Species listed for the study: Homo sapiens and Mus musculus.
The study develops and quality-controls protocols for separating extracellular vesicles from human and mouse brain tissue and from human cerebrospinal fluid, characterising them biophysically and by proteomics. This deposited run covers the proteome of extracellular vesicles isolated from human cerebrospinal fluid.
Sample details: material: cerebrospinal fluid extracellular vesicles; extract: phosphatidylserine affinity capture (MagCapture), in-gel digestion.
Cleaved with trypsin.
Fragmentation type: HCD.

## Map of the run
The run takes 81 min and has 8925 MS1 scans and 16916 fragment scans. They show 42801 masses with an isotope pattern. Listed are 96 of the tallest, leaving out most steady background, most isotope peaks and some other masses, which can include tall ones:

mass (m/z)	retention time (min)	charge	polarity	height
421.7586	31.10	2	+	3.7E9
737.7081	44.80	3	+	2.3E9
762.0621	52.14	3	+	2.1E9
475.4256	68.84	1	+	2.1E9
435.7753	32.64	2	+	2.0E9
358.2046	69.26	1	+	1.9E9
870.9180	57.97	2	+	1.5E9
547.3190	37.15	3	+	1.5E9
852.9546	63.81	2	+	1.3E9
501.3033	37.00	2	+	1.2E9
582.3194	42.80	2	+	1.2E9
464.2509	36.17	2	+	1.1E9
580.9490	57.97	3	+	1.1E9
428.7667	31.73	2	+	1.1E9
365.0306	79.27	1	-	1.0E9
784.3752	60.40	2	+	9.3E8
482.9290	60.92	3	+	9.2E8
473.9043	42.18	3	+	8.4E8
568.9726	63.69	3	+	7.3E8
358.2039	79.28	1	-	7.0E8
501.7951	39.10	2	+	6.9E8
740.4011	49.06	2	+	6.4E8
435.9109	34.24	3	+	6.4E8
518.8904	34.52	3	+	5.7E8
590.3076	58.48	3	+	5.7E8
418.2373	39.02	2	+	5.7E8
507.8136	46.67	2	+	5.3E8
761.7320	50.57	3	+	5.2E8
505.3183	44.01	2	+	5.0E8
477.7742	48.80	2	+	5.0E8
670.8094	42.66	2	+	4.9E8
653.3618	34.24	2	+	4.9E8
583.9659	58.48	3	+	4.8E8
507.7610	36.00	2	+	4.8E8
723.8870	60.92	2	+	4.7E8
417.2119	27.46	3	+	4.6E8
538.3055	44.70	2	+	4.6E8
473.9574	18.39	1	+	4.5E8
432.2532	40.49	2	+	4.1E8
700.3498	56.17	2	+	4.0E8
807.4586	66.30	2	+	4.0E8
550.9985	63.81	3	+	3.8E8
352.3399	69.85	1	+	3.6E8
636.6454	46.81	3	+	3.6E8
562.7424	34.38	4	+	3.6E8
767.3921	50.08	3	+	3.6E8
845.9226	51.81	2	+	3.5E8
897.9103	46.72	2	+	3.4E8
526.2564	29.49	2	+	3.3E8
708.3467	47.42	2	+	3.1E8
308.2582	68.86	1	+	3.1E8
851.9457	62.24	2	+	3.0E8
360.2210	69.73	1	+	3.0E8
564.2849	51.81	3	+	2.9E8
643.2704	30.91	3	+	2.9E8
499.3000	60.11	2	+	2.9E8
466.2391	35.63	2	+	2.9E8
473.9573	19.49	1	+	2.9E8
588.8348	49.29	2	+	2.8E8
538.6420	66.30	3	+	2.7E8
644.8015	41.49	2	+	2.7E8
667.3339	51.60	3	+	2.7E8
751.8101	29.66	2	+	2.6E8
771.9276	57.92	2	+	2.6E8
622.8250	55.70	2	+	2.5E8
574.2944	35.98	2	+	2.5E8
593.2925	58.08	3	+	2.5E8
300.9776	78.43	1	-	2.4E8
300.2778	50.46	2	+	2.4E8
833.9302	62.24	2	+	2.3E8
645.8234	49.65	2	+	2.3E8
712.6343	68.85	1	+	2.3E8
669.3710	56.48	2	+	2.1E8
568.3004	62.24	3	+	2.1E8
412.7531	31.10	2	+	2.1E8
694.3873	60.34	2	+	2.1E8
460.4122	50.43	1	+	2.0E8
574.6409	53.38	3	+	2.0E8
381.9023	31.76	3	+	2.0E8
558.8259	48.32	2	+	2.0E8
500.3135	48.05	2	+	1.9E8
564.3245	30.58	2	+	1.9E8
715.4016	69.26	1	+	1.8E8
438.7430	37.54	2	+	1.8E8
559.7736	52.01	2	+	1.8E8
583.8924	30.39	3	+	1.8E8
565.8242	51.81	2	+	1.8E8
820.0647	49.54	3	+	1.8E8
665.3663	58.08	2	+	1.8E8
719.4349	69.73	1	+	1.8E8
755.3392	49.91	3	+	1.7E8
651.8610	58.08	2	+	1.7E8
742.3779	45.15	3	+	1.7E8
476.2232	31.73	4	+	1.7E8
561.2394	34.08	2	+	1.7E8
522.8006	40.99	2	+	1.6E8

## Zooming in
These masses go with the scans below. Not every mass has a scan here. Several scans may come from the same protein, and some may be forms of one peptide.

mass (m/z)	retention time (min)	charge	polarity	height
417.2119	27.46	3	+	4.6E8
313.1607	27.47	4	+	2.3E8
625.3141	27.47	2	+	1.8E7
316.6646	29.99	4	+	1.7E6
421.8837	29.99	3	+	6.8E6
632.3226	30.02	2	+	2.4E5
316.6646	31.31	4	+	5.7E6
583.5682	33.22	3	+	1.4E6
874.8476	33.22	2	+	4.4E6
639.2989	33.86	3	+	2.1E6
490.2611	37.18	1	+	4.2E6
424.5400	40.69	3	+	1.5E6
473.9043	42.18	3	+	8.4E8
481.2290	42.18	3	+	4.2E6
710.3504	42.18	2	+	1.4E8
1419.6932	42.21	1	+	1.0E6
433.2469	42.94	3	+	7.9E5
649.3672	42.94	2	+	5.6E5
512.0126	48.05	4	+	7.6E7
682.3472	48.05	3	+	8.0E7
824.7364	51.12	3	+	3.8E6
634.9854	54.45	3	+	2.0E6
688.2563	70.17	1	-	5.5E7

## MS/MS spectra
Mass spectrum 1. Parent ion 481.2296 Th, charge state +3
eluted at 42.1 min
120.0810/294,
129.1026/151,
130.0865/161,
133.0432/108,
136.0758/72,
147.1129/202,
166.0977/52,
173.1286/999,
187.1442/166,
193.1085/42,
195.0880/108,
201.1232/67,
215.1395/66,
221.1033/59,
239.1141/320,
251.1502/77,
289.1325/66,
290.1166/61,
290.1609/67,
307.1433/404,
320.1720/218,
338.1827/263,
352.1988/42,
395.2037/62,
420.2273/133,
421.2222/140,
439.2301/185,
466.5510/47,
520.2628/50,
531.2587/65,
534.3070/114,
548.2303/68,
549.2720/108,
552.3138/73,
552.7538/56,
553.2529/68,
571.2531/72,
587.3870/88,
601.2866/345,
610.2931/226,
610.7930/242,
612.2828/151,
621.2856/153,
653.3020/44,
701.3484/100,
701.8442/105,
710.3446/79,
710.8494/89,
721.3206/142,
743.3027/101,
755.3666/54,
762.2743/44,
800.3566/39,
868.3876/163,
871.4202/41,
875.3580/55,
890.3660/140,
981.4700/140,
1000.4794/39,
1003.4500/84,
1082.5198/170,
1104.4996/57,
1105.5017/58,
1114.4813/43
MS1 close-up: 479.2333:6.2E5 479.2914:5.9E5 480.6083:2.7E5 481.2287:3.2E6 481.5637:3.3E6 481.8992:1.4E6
First choice: SLHTLFGDELC(+57.02)K, carrying a sodium ion in place of a proton (+21.982 Da) at an undetermined site (highly likely, 90%)
From: Albumin (ALB, P02769, Bos taurus), a common contaminant
Marked peaks: 147.1129: y1 +K, 307.1433: y2 +C(+57.02), 420.2273: y3 +L, 571.2531: y4 +E(+21.98), 743.3027: y6 +GD, 890.3660: y7 +F, 1003.4500: y8 +L, 1104.4996: y9 +T, 552.7538: y9 2+, 621.2856: y10 2+ +H, 201.1232: b2 +SL, 338.1827: b3 +H, 439.2301: b4 +T, 552.3138: b5 +L, 129.1026: y1-H2O, 130.0865: y1-NH3, 289.1325: y2-H2O, 290.1166: y2-NH3, 612.2828: y10-H2O 2+, 320.1720: b3-H2O, 421.2222: b4-H2O, 534.3070: b5-H2O, 173.1286: a2, 187.1442: int TL-CO, 215.1395: int TL, 221.1033: int HT-H2O, 239.1141: int HT, 251.1502: int LH, 352.1988: int LHT, 120.0810: immonium F, 133.0432: immonium C(cam), 553.2529: y9 2+ isotope, 1105.5017: y9 isotope

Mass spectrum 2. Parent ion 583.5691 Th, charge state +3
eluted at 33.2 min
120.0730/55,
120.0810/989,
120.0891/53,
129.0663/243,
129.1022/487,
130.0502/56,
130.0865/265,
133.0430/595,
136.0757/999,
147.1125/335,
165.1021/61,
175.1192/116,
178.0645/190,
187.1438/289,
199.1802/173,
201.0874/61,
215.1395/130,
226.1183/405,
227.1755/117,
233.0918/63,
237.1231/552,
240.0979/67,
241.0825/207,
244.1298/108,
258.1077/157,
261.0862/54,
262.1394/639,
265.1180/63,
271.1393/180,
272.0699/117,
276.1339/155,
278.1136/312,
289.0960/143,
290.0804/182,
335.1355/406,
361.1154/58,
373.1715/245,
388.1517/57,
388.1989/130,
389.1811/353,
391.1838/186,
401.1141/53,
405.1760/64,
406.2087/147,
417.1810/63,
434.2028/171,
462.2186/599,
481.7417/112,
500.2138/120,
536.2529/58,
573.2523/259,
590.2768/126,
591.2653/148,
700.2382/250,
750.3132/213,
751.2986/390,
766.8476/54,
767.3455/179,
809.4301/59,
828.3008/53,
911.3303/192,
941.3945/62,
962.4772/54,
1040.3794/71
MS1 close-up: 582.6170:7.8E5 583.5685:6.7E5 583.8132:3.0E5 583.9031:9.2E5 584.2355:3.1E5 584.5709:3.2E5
First choice: YNGVFQEC(+57.02)C(+57.02)Q(+0.98)AEDK (highly likely, 95%)
From: Albumin (ALB, P02769, Bos taurus), a common contaminant
Marked peaks: 147.1125: y1 +K, 262.1394: y2 +D, 391.1838: y3 +E, 462.2186: y4 +A, 591.2653: y5 +Q(+0.98), 751.2986: y6 +C(+57.02), 911.3303: y7 +C(+57.02), 1040.3794: y8 +E, 278.1136: b2 +YN, 335.1355: b3 +G, 434.2028: b4 +V, 129.1022: y1-H2O, 130.0865: y1-NH3, 244.1298: y2-H2O, 373.1715: y3-H2O, 573.2523: y5-H2O, 261.0862: b2-NH3, 417.1810: b4-NH3, 406.2087: a4, 201.0874: int Q(+0.98)A, 240.0979: int QE-H2O, 258.1077: int QE, 271.1393: int NGV, 272.0699: int EC(+57.02)-H2O, 276.1339: int FQ, 290.0804: int EC(+57.02), 361.1154: int C(+57.02)Q(+0.98)A, 405.1760: int FQE, 120.0810: immonium F, 133.0430: immonium C(cam), 136.0757: immonium Y

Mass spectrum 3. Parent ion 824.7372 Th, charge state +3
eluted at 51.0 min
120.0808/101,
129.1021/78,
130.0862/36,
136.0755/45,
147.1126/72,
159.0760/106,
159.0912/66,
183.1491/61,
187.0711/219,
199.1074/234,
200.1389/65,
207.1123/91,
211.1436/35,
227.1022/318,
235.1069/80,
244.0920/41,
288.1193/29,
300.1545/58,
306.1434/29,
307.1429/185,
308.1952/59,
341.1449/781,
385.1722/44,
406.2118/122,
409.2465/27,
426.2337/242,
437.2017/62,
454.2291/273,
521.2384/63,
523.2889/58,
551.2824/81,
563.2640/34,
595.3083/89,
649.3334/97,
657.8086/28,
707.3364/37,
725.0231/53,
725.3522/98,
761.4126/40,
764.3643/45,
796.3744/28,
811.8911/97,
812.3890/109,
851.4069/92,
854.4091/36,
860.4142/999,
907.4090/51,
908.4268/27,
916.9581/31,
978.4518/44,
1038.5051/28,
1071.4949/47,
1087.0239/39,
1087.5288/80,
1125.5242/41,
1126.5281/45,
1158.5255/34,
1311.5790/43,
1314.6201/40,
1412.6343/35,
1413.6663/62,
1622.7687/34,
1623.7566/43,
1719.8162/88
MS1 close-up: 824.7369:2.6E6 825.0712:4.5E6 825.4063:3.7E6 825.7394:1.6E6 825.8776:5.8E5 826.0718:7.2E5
First choice: DAIPENLPPLTADFAE(+14.02)DKDVC(+57.02)K (highly likely, 90%)
From: Albumin (ALB, P02769, Bos taurus), a common contaminant
Marked peaks: 147.1126: y1 +K, 307.1429: y2 +C(+57.02), 406.2118: y3 +V, 521.2384: y4 +D, 649.3334: y5 +K, 764.3643: y6 +D, 907.4090: y7 +E(+14.02), 978.4518: y8 +A, 1125.5242: y9 +F, 563.2640: y9 2+, 1311.5790: y11 +AD, 1412.6343: y12 +T, 1622.7687: y14 +PL, 811.8911: y14 2+, 1719.8162: y15 +P, 860.4142: y15 2+, 916.9581: y16 2+ +L, 1038.5051: y18 2+ +EN, 1087.0239: y19 2+ +P, 725.0231: y19 3+, 187.0711: b2 +DA, 300.1545: b3 +I, 129.1021: y1-H2O, 130.0862: y1-NH3, 851.4069: y15-H2O 2+, 159.0760: a2, 183.1491: int IP-CO, 199.1074: int PE-CO, 211.1436: int IP, 227.1022: int PE, 244.0920: int EN, 288.1193: int TAD, 308.1952: int LPP, 341.1449: int PEN, 409.2465: int PPLT, 454.2291: int IPEN, 551.2824: int PENLP, 595.3083: int PPLTAD, 120.0808: immonium F, 725.3522: y19 3+ isotope, 812.3890: y14 2+ isotope, 1087.5288: y19 2+ isotope, 1126.5281: y9 isotope

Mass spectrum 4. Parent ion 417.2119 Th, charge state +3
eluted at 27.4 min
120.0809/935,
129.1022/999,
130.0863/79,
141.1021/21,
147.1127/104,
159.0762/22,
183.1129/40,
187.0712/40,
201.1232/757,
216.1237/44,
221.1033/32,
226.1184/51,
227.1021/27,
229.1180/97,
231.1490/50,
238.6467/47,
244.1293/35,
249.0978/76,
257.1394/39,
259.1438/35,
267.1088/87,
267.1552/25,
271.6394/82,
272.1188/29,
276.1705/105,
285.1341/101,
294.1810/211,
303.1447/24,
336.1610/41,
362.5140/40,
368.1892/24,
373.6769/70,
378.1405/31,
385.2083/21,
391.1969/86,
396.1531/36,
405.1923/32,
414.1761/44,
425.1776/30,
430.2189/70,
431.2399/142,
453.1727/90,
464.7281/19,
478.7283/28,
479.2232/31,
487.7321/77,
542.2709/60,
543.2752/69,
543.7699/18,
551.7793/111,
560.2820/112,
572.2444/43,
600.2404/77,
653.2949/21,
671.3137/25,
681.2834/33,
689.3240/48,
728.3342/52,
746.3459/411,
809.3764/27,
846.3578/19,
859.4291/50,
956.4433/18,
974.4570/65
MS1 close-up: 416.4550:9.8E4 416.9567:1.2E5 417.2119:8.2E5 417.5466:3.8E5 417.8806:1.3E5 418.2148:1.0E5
First choice: FKDLGEEHFK (almost certain, 99%)
From: Albumin (ALB, P02769, Bos taurus), a common contaminant
Marked peaks: 147.1127: y1 +K, 294.1810: y2 +F, 431.2399: y3 +H, 216.1237: y3 2+, 560.2820: y4 +E, 689.3240: y5 +E, 746.3459: y6 +G, 373.6769: y6 2+, 859.4291: y7 +L, 430.2189: y7 2+, 974.4570: y8 +D, 487.7321: y8 2+, 551.7793: y9 2+ +K, 368.1892: y9 3+, 276.1705: b2 +FK, 391.1969: b3 +D, 956.4433: b8, 478.7283: b8 2+, 129.1022: y1-H2O, 130.0863: y1-NH3, 542.2709: y4-H2O, 271.6394: y4-H2O 2+, 671.3137: y5-H2O, 336.1610: y5-H2O 2+, 728.3342: y6-H2O, 479.2232: y8-NH3 2+, 259.1438: b2-NH3, 244.1293: b4-NH3 2+, 159.0762: int GE-CO, 187.0712: int GE, 201.1232: int DL-CO, 229.1180: int DL, 249.0978: int EH-H2O, 257.1394: int HF-CO, 267.1088: int EH, 285.1341: int HF, 378.1405: int EEH-H2O, 396.1531: int EEH, 414.1761: int EHF, 453.1727: int GEEH, 120.0809: immonium F

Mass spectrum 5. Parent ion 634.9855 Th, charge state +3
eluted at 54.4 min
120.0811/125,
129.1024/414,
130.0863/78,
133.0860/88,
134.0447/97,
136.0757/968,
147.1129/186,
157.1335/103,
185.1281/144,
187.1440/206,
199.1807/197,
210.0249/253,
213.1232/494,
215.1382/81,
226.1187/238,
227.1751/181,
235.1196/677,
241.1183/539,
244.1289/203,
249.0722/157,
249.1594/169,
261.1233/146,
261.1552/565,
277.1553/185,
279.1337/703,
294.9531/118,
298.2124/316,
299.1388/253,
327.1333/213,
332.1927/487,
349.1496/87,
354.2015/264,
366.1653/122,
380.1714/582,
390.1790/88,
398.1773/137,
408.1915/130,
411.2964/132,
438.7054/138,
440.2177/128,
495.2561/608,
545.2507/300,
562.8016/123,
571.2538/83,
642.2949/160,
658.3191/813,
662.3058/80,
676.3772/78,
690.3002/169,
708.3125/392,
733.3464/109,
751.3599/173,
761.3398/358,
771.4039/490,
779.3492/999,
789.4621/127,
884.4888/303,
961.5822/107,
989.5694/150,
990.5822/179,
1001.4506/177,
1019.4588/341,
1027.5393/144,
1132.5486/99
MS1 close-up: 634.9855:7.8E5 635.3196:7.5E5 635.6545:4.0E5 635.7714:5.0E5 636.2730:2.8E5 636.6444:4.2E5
First choice: HPYFYAPE(+14.02)LLYYANK (highly likely, 90%)
From: Albumin (ALB, P02769, Bos taurus), a common contaminant
Marked peaks: 147.1129: y1 +K, 261.1552: y2 +N, 332.1927: y3 +A, 495.2561: y4 +Y, 658.3191: y5 +Y, 771.4039: y6 +L, 884.4888: y7 +L, 1027.5393: y8 +E(+14.02), 562.8016: y9 2+ +P, 235.1196: b2 +HP, 398.1773: b3 +Y, 545.2507: b4 +F, 708.3125: b5 +Y, 779.3492: b6 +A, 390.1790: b6 2+, 438.7054: b7 2+ +P, 1019.4588: b8 +E(+14.02), 1132.5486: b9 +L, 129.1024: y1-H2O, 130.0863: y1-NH3, 244.1289: y2-NH3, 380.1714: b3-H2O, 690.3002: b5-H2O, 761.3398: b6-H2O, 1001.4506: b8-H2O, 751.3599: a6, 199.1807: int LL-CO, 213.1232: int PE(+14.02)-CO, 227.1751: int LL, 241.1183: int PE(+14.02), 249.1594: int LY-CO, 261.1233: int PY, 277.1553: int LY, 299.1388: int YY-CO, 327.1333: int YY, 349.1496: int YAN, 354.2015: int PE(+14.02)L, 408.1915: int PYF, 440.2177: int LYY, 571.2538: int PYFY, 642.2949: int PYFYA, 120.0811: immonium F, 136.0757: immonium Y

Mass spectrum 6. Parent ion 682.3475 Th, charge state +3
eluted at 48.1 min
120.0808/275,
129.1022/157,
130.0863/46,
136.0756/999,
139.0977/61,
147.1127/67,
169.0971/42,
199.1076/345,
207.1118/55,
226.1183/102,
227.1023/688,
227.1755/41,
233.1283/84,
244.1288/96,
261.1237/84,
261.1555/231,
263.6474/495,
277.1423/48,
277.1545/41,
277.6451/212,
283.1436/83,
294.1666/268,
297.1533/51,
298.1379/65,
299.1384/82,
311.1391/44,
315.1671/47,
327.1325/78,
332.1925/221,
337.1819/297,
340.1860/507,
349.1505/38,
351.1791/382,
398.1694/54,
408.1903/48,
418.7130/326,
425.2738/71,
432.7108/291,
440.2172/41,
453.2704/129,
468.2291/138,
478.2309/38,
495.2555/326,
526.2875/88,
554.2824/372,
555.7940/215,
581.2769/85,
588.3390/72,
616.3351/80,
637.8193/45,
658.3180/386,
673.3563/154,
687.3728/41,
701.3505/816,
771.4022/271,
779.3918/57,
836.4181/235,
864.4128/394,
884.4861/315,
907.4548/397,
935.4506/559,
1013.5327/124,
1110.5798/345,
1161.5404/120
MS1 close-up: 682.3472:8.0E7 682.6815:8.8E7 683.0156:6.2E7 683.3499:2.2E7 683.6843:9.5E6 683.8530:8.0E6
Relative to scan 5, this peptide measures about 142.09 Da heavier. Recurring here: scan 5's y1, y2, y3, y4, y5, y6 and y7. Shifted by that mass: that scan's b8 to 1161.5404 (b9 here).
First choice: RHPYFYAPELLYYANK (almost certain, 99%)
From: Albumin (ALB, P02769, Bos taurus), a common contaminant
Marked peaks: 147.1127: y1 +K, 261.1555: y2 +N, 332.1925: y3 +A, 495.2555: y4 +Y, 658.3180: y5 +Y, 771.4022: y6 +L, 884.4861: y7 +L, 1013.5327: y8 +E, 1110.5798: y9 +P, 555.7940: y9 2+, 294.1666: b2 +RH, 554.2824: b4 +PY, 277.6451: b4 2+, 701.3505: b5 +F, 351.1791: b5 2+, 864.4128: b6 +Y, 432.7108: b6 2+, 935.4506: b7 +A, 468.2291: b7 2+, 1161.5404: b9 +PE, 581.2769: b9 2+, 637.8193: b10 2+ +L, 129.1022: y1-H2O, 130.0863: y1-NH3, 244.1288: y2-NH3, 315.1671: y3-NH3, 478.2309: y4-NH3, 277.1423: b2-NH3, 526.2875: a4, 673.3563: a5, 836.4181: a6, 907.4548: a7, 169.0971: int AP, 199.1076: int PE-CO, 227.1023: int PE, 227.1755: int LL, 233.1283: int PY-CO, 261.1237: int PY, 277.1545: int LY, 283.1436: int YF-CO, 298.1379: int APE, 299.1384: int YY-CO, 311.1391: int YF, 327.1325: int YY, 340.1860: int PEL, 349.1505: int YAN, 398.1694: int YYA, 408.1903: int PYF, 440.2172: int LYY, 453.2704: int PELL, 616.3351: int PELLY, 779.3918: int PELLYY, 120.0808: immonium F, 136.0756: immonium Y

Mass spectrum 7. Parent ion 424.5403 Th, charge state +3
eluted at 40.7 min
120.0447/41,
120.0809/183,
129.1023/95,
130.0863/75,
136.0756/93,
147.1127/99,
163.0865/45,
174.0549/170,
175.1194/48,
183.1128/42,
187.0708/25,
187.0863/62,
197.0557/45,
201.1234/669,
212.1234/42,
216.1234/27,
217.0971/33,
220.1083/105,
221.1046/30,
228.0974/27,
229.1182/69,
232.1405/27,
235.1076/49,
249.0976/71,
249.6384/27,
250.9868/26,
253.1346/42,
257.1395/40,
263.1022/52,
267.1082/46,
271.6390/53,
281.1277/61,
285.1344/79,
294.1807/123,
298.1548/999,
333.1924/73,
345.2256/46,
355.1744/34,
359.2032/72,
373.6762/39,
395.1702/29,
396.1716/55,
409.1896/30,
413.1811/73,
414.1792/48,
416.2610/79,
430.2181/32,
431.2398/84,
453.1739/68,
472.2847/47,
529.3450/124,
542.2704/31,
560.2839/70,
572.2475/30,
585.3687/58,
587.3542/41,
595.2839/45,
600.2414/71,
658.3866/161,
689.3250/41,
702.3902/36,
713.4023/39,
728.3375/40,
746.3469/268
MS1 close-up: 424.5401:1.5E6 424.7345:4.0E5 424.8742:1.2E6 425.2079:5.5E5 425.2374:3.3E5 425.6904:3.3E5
Compared with scan 4, the neutral mass is about 21.99 Da heavier. Shared peaks include scan 4's y2, y3, y3 2+, y4, y5, y6, y6 2+ and y7 2+. Moved by the same mass: scan 4's b3 to 413.1811.
First choice: FKDLGEEHFK with a sodium ion in place of a proton (+21.982 Da) (unlocalised) (highly likely, 90%)
From: Albumin (ALB, P02769, Bos taurus), a common contaminant
Marked peaks: 147.1127: y1 +K, 294.1807: y2 +F, 431.2398: y3 +H, 216.1234: y3 2+, 560.2839: y4 +E, 689.3250: y5 +E, 746.3469: y6 +G, 373.6762: y6 2+, 430.2181: y7 2+ +L, 413.1811: b3 +FKD(+21.98), 129.1023: y1-H2O, 130.0863: y1-NH3, 542.2704: y4-H2O, 271.6390: y4-H2O 2+, 728.3375: y6-H2O, 395.1702: b3-H2O, 414.1792: int EHF, 453.1739: int GEEH, 120.0809: immonium F

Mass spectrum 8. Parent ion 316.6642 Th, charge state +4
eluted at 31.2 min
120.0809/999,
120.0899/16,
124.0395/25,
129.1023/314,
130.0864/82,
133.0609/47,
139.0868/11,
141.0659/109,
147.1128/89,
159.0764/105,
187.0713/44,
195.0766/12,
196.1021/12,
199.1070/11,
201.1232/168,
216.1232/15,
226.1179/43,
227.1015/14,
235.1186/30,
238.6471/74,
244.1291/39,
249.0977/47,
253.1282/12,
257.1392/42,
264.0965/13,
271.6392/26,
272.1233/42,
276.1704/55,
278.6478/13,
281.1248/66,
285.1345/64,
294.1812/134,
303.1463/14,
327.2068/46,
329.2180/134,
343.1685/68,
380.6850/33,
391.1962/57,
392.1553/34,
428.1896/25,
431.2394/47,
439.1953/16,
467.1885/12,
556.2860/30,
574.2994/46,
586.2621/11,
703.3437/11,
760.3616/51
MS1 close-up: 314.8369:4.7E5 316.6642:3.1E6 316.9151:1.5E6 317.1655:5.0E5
Compared with scan 4, this peptide measures about 14.01 Da heavier. Recurring here: that scan's b2, b3, y1, y2, y3 and y3 2+. Shifted by that mass, divided by the ion's charge: that scan's y4 to 574.2994, y5 to 703.3437, y6 to 760.3616, y6 2+ to 380.6850.
First choice: FKDLGEE(+14.02)HFK (highly likely, 90%)
From: Albumin (ALB, P02769, Bos taurus), a common contaminant
Marked peaks: 147.1128: y1 +K, 294.1812: y2 +F, 431.2394: y3 +H, 216.1232: y3 2+, 574.2994: y4 +E(+14.02), 703.3437: y5 +E, 235.1186: y5 3+, 760.3616: y6 +G, 380.6850: y6 2+, 276.1704: b2 +FK, 391.1962: b3 +D, 196.1021: b3 2+, 129.1023: y1-H2O, 130.0864: y1-NH3, 556.2860: y4-H2O, 278.6478: y4-H2O 2+, 343.1685: y5-H2O 2+, 244.1291: b4-NH3 2+, 159.0764: int GE-CO, 187.0713: int GE, 253.1282: int E(+14.02)H-CO, 257.1392: int HF-CO, 281.1248: int E(+14.02)H, 285.1345: int HF, 428.1896: int E(+14.02)HF, 467.1885: int GEE(+14.02)H, 120.0809: immonium F

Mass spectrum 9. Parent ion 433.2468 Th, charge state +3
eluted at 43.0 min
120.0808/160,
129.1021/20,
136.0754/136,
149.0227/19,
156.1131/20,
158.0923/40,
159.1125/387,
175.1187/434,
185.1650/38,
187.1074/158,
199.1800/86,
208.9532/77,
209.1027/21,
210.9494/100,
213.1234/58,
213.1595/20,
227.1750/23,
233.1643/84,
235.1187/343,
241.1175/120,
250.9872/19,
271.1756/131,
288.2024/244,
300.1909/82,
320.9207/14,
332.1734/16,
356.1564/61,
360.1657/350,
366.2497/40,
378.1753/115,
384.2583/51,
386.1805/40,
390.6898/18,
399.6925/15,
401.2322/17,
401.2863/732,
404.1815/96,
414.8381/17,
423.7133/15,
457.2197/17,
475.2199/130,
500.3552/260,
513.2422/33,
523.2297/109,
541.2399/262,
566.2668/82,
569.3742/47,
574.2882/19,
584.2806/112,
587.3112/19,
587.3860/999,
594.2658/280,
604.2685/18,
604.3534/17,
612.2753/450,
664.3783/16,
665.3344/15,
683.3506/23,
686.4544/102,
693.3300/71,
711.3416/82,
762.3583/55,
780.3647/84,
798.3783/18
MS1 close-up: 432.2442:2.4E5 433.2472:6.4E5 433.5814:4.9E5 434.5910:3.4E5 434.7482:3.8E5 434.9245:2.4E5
First choice: HPE(+14.02)YAVSVLLR (highly likely, 90%)
From: Albumin (ALB, P02769, Bos taurus), a common contaminant
Marked peaks: 175.1187: y1 +R, 288.2024: y2 +L, 401.2863: y3 +L, 500.3552: y4 +V, 587.3860: y5 +S, 686.4544: y6 +V, 235.1187: b2 +HP, 378.1753: b3 +E(+14.02), 541.2399: b4 +Y, 612.2753: b5 +A, 711.3416: b6 +V, 798.3783: b7 +S, 399.6925: b7 2+, 158.0923: y1-NH3, 271.1756: y2-NH3, 384.2583: y3-NH3, 569.3742: y5-H2O, 360.1657: b3-H2O, 523.2297: b4-H2O, 594.2658: b5-H2O, 693.3300: b6-H2O, 780.3647: b7-H2O, 390.6898: b7-H2O 2+, 513.2422: a4, 584.2806: a5, 683.3506: a6, 159.1125: int VS-CO, 185.1650: int VL-CO, 187.1074: int VS, 199.1800: int LL-CO, 213.1234: int PE(+14.02)-CO, 213.1595: int VL, 227.1750: int LL, 241.1175: int PE(+14.02), 300.1909: int SVL, 404.1815: int PE(+14.02)Y, 475.2199: int PE(+14.02)YA, 574.2882: int PE(+14.02)YAV, 136.0754: immonium Y

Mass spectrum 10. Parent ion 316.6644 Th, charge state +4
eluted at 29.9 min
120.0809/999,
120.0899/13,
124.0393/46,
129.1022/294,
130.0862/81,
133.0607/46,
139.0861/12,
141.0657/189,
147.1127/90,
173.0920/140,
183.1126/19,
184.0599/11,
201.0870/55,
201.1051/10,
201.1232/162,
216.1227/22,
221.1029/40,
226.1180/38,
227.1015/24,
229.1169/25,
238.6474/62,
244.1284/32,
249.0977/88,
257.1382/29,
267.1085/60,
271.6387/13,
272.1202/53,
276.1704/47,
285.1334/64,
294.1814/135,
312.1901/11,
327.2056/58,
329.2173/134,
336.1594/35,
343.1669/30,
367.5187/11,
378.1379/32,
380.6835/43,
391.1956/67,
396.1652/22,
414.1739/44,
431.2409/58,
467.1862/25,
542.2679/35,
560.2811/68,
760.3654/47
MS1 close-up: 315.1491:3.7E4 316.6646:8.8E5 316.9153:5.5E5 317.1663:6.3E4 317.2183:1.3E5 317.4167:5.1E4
The same precursor as scan 8. A modification may sit on another residue here, which would move the fragments between the two sites. Recurring here: that scan's b2, b3, y1, y2, y3, y3 2+, y6 and y6 2+.
First choice: FKDLGE(+14.02)EHFK (highly likely, 85%)
From: Albumin (ALB, P02769, Bos taurus), a common contaminant
Marked peaks: 147.1127: y1 +K, 294.1814: y2 +F, 431.2409: y3 +H, 216.1227: y3 2+, 560.2811: y4 +E, 760.3654: y6 +GE(+14.02), 380.6835: y6 2+, 276.1704: b2 +FK, 391.1956: b3 +D, 129.1022: y1-H2O, 130.0862: y1-NH3, 542.2679: y4-H2O, 271.6387: y4-H2O 2+, 343.1669: y5-H2O 2+, 244.1284: b4-NH3 2+, 173.0920: int GE(+14.02)-CO, 201.0870: int GE(+14.02), 201.1232: int DL-CO, 229.1169: int DL, 249.0977: int EH-H2O, 257.1382: int HF-CO, 267.1085: int EH, 285.1334: int HF, 396.1652: int EHF-H2O, 414.1739: int EHF, 467.1862: int GE(+14.02)EH, 120.0809: immonium F

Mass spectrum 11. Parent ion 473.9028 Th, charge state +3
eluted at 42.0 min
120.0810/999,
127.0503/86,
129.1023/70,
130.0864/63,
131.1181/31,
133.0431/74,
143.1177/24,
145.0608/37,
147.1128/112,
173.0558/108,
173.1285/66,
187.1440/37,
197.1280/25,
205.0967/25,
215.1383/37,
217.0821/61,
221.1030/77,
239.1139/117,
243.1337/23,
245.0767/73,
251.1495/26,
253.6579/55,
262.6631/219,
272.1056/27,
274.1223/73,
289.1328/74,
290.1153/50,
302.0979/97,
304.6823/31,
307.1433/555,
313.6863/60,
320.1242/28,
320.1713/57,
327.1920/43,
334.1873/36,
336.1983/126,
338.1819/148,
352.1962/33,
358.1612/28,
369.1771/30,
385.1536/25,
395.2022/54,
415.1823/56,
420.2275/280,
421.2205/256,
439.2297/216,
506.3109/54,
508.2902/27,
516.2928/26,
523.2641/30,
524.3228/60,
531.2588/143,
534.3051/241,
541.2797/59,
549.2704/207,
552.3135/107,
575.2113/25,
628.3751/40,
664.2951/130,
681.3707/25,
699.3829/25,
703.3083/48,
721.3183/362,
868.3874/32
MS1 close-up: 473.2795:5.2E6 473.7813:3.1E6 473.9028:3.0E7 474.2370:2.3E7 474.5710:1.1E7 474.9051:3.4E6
Compared with scan 1, this peptide measures about 21.98 Da lighter. Recurring here: scan 1's b3, b4, b5, y1, y2 and y3. Moved by the same mass: scan 1's y4 to 549.2704, y6 to 721.3183, y7 to 868.3874.
First choice: SLHTLFGDELC(+57.02)K (almost certain, 99%)
From: Albumin (ALB, P02769, Bos taurus), a common contaminant
Marked peaks: 147.1128: y1 +K, 307.1433: y2 +C(+57.02), 420.2275: y3 +L, 549.2704: y4 +E, 664.2951: y5 +D, 721.3183: y6 +G, 868.3874: y7 +F, 338.1819: b3 +SLH, 439.2297: b4 +T, 552.3135: b5 +L, 699.3829: b6 +F, 129.1023: y1-H2O, 130.0864: y1-NH3, 289.1328: y2-H2O, 290.1153: y2-NH3, 531.2588: y4-H2O, 703.3083: y6-H2O, 320.1713: b3-H2O, 421.2205: b4-H2O, 534.3051: b5-H2O, 681.3707: b6-H2O, 173.1285: a2, 524.3228: a5, 145.0608: int GD-CO, 173.0558: int GD, 187.1440: int TL-CO, 197.1280: int TL-H2O, 205.0967: int FG, 215.1383: int TL, 217.0821: int DE-CO, 221.1030: int HT-H2O, 239.1139: int HT, 243.1337: int EL, 245.0767: int DE, 251.1495: int LH, 274.1223: int LC(+57.02), 302.0979: int GDE, 320.1242: int FGD, 334.1873: int LHT-H2O, 352.1962: int LHT, 358.1612: int DEL, 415.1823: int GDEL, 120.0810: immonium F, 133.0431: immonium C(cam)

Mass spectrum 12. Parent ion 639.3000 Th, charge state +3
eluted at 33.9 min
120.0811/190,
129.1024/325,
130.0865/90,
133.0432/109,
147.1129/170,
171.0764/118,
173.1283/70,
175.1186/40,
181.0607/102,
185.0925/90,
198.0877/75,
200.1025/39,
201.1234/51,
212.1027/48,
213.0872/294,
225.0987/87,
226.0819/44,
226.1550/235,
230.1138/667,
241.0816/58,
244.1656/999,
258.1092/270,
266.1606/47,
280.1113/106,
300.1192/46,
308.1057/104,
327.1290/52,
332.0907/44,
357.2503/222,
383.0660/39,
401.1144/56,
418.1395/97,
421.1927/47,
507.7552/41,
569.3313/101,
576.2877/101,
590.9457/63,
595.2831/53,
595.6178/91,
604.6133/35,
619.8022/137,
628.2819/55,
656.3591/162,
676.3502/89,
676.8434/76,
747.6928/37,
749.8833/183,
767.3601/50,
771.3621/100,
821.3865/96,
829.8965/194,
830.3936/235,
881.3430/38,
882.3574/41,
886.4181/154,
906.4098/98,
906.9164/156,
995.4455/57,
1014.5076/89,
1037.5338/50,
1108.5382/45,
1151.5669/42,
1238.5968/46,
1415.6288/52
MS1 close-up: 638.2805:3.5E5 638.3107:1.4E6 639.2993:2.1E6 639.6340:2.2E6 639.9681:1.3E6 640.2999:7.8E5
First choice: NE(+14.02)C(+57.02)FLSHKDDSPDLPK (highly likely, 90%)
From: Albumin (ALB, P02769, Bos taurus), a common contaminant
Marked peaks: 147.1129: y1 +K, 244.1656: y2 +P, 357.2503: y3 +L, 569.3313: y5 +PD, 656.3591: y6 +S, 886.4181: y8 +DD, 1014.5076: y9 +K, 507.7552: y9 2+, 1151.5669: y10 +H, 576.2877: y10 2+, 1238.5968: y11 +S, 619.8022: y11 2+, 676.3502: y12 2+ +L, 749.8833: y13 2+ +F, 829.8965: y14 2+ +C(+57.02), 258.1092: b2 +NE(+14.02), 418.1395: b3 +C(+57.02), 129.1024: y1-H2O, 130.0865: y1-NH3, 226.1550: y2-H2O, 821.3865: y14-NH3 2+, 241.0816: b2-NH3, 401.1144: b3-NH3, 230.1138: a2, 173.1283: int LS-CO, 185.0925: int SP, 201.1234: int LS, 213.0872: int PD, 225.0987: int SH, 266.1606: int HK, 280.1113: int C(+57.02)F-CO, 300.1192: int DSP, 308.1057: int C(+57.02)F, 421.1927: int C(+57.02)FL, 120.0811: immonium F, 133.0432: immonium C(cam), 830.3936: y14 2+ isotope

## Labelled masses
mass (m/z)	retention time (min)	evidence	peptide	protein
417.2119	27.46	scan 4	FKDLGEEHFK	ALB of Bos taurus, a contaminant
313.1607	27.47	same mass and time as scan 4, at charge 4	FKDLGEEHFK	ALB of Bos taurus, a contaminant
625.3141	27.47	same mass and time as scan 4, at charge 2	FKDLGEEHFK	ALB of Bos taurus, a contaminant
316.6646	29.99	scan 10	FKDLGE(+14.02)EHFK	ALB of Bos taurus, a contaminant
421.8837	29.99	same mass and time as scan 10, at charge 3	FKDLGE(+14.02)EHFK	ALB of Bos taurus, a contaminant
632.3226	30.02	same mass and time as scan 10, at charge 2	FKDLGE(+14.02)EHFK	ALB of Bos taurus, a contaminant
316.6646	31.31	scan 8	FKDLGEE(+14.02)HFK	ALB of Bos taurus, a contaminant
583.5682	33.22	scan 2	YNGVFQEC(+57.02)C(+57.02)Q(+0.98)AEDK	ALB of Bos taurus, a contaminant
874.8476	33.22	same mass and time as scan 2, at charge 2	YNGVFQEC(+57.02)C(+57.02)Q(+0.98)AEDK	ALB of Bos taurus, a contaminant
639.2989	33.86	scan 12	NE(+14.02)C(+57.02)FLSHKDDSPDLPK	ALB of Bos taurus, a contaminant
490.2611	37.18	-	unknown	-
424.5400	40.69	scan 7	FKDLGEEHFK with a sodium ion in place of a proton (+21.982 Da); the site is not settled	ALB of Bos taurus, a contaminant
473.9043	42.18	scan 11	SLHTLFGDELC(+57.02)K	ALB of Bos taurus, a contaminant
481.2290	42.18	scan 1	SLHTLFGDELC(+57.02)K with a sodium ion in place of a proton (+21.982 Da) (unlocalised)	ALB of Bos taurus, a contaminant
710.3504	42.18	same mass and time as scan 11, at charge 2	SLHTLFGDELC(+57.02)K	ALB of Bos taurus, a contaminant
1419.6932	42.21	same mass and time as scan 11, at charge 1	SLHTLFGDELC(+57.02)K	ALB of Bos taurus, a contaminant
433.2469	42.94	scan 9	HPE(+14.02)YAVSVLLR	ALB of Bos taurus, a contaminant
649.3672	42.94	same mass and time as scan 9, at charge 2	HPE(+14.02)YAVSVLLR	ALB of Bos taurus, a contaminant
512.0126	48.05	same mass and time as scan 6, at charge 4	RHPYFYAPELLYYANK	ALB of Bos taurus, a contaminant
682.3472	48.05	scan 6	RHPYFYAPELLYYANK	ALB of Bos taurus, a contaminant
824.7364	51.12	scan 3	DAIPENLPPLTADFAE(+14.02)DKDVC(+57.02)K	ALB of Bos taurus, a contaminant
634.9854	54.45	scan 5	HPYFYAPE(+14.02)LLYYANK	ALB of Bos taurus, a contaminant
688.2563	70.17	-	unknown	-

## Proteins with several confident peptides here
- Scans 1, 2, 3, 4, 5, 6, 7, 8, 9, 10, 11 and 12: 8 peptides of Albumin (ALB, P02769, Bos taurus), a common contaminant. These scans cover residues 35-44, 89-100, 123-138, 168-197, 319-340 and 361-371 of its 607 residues.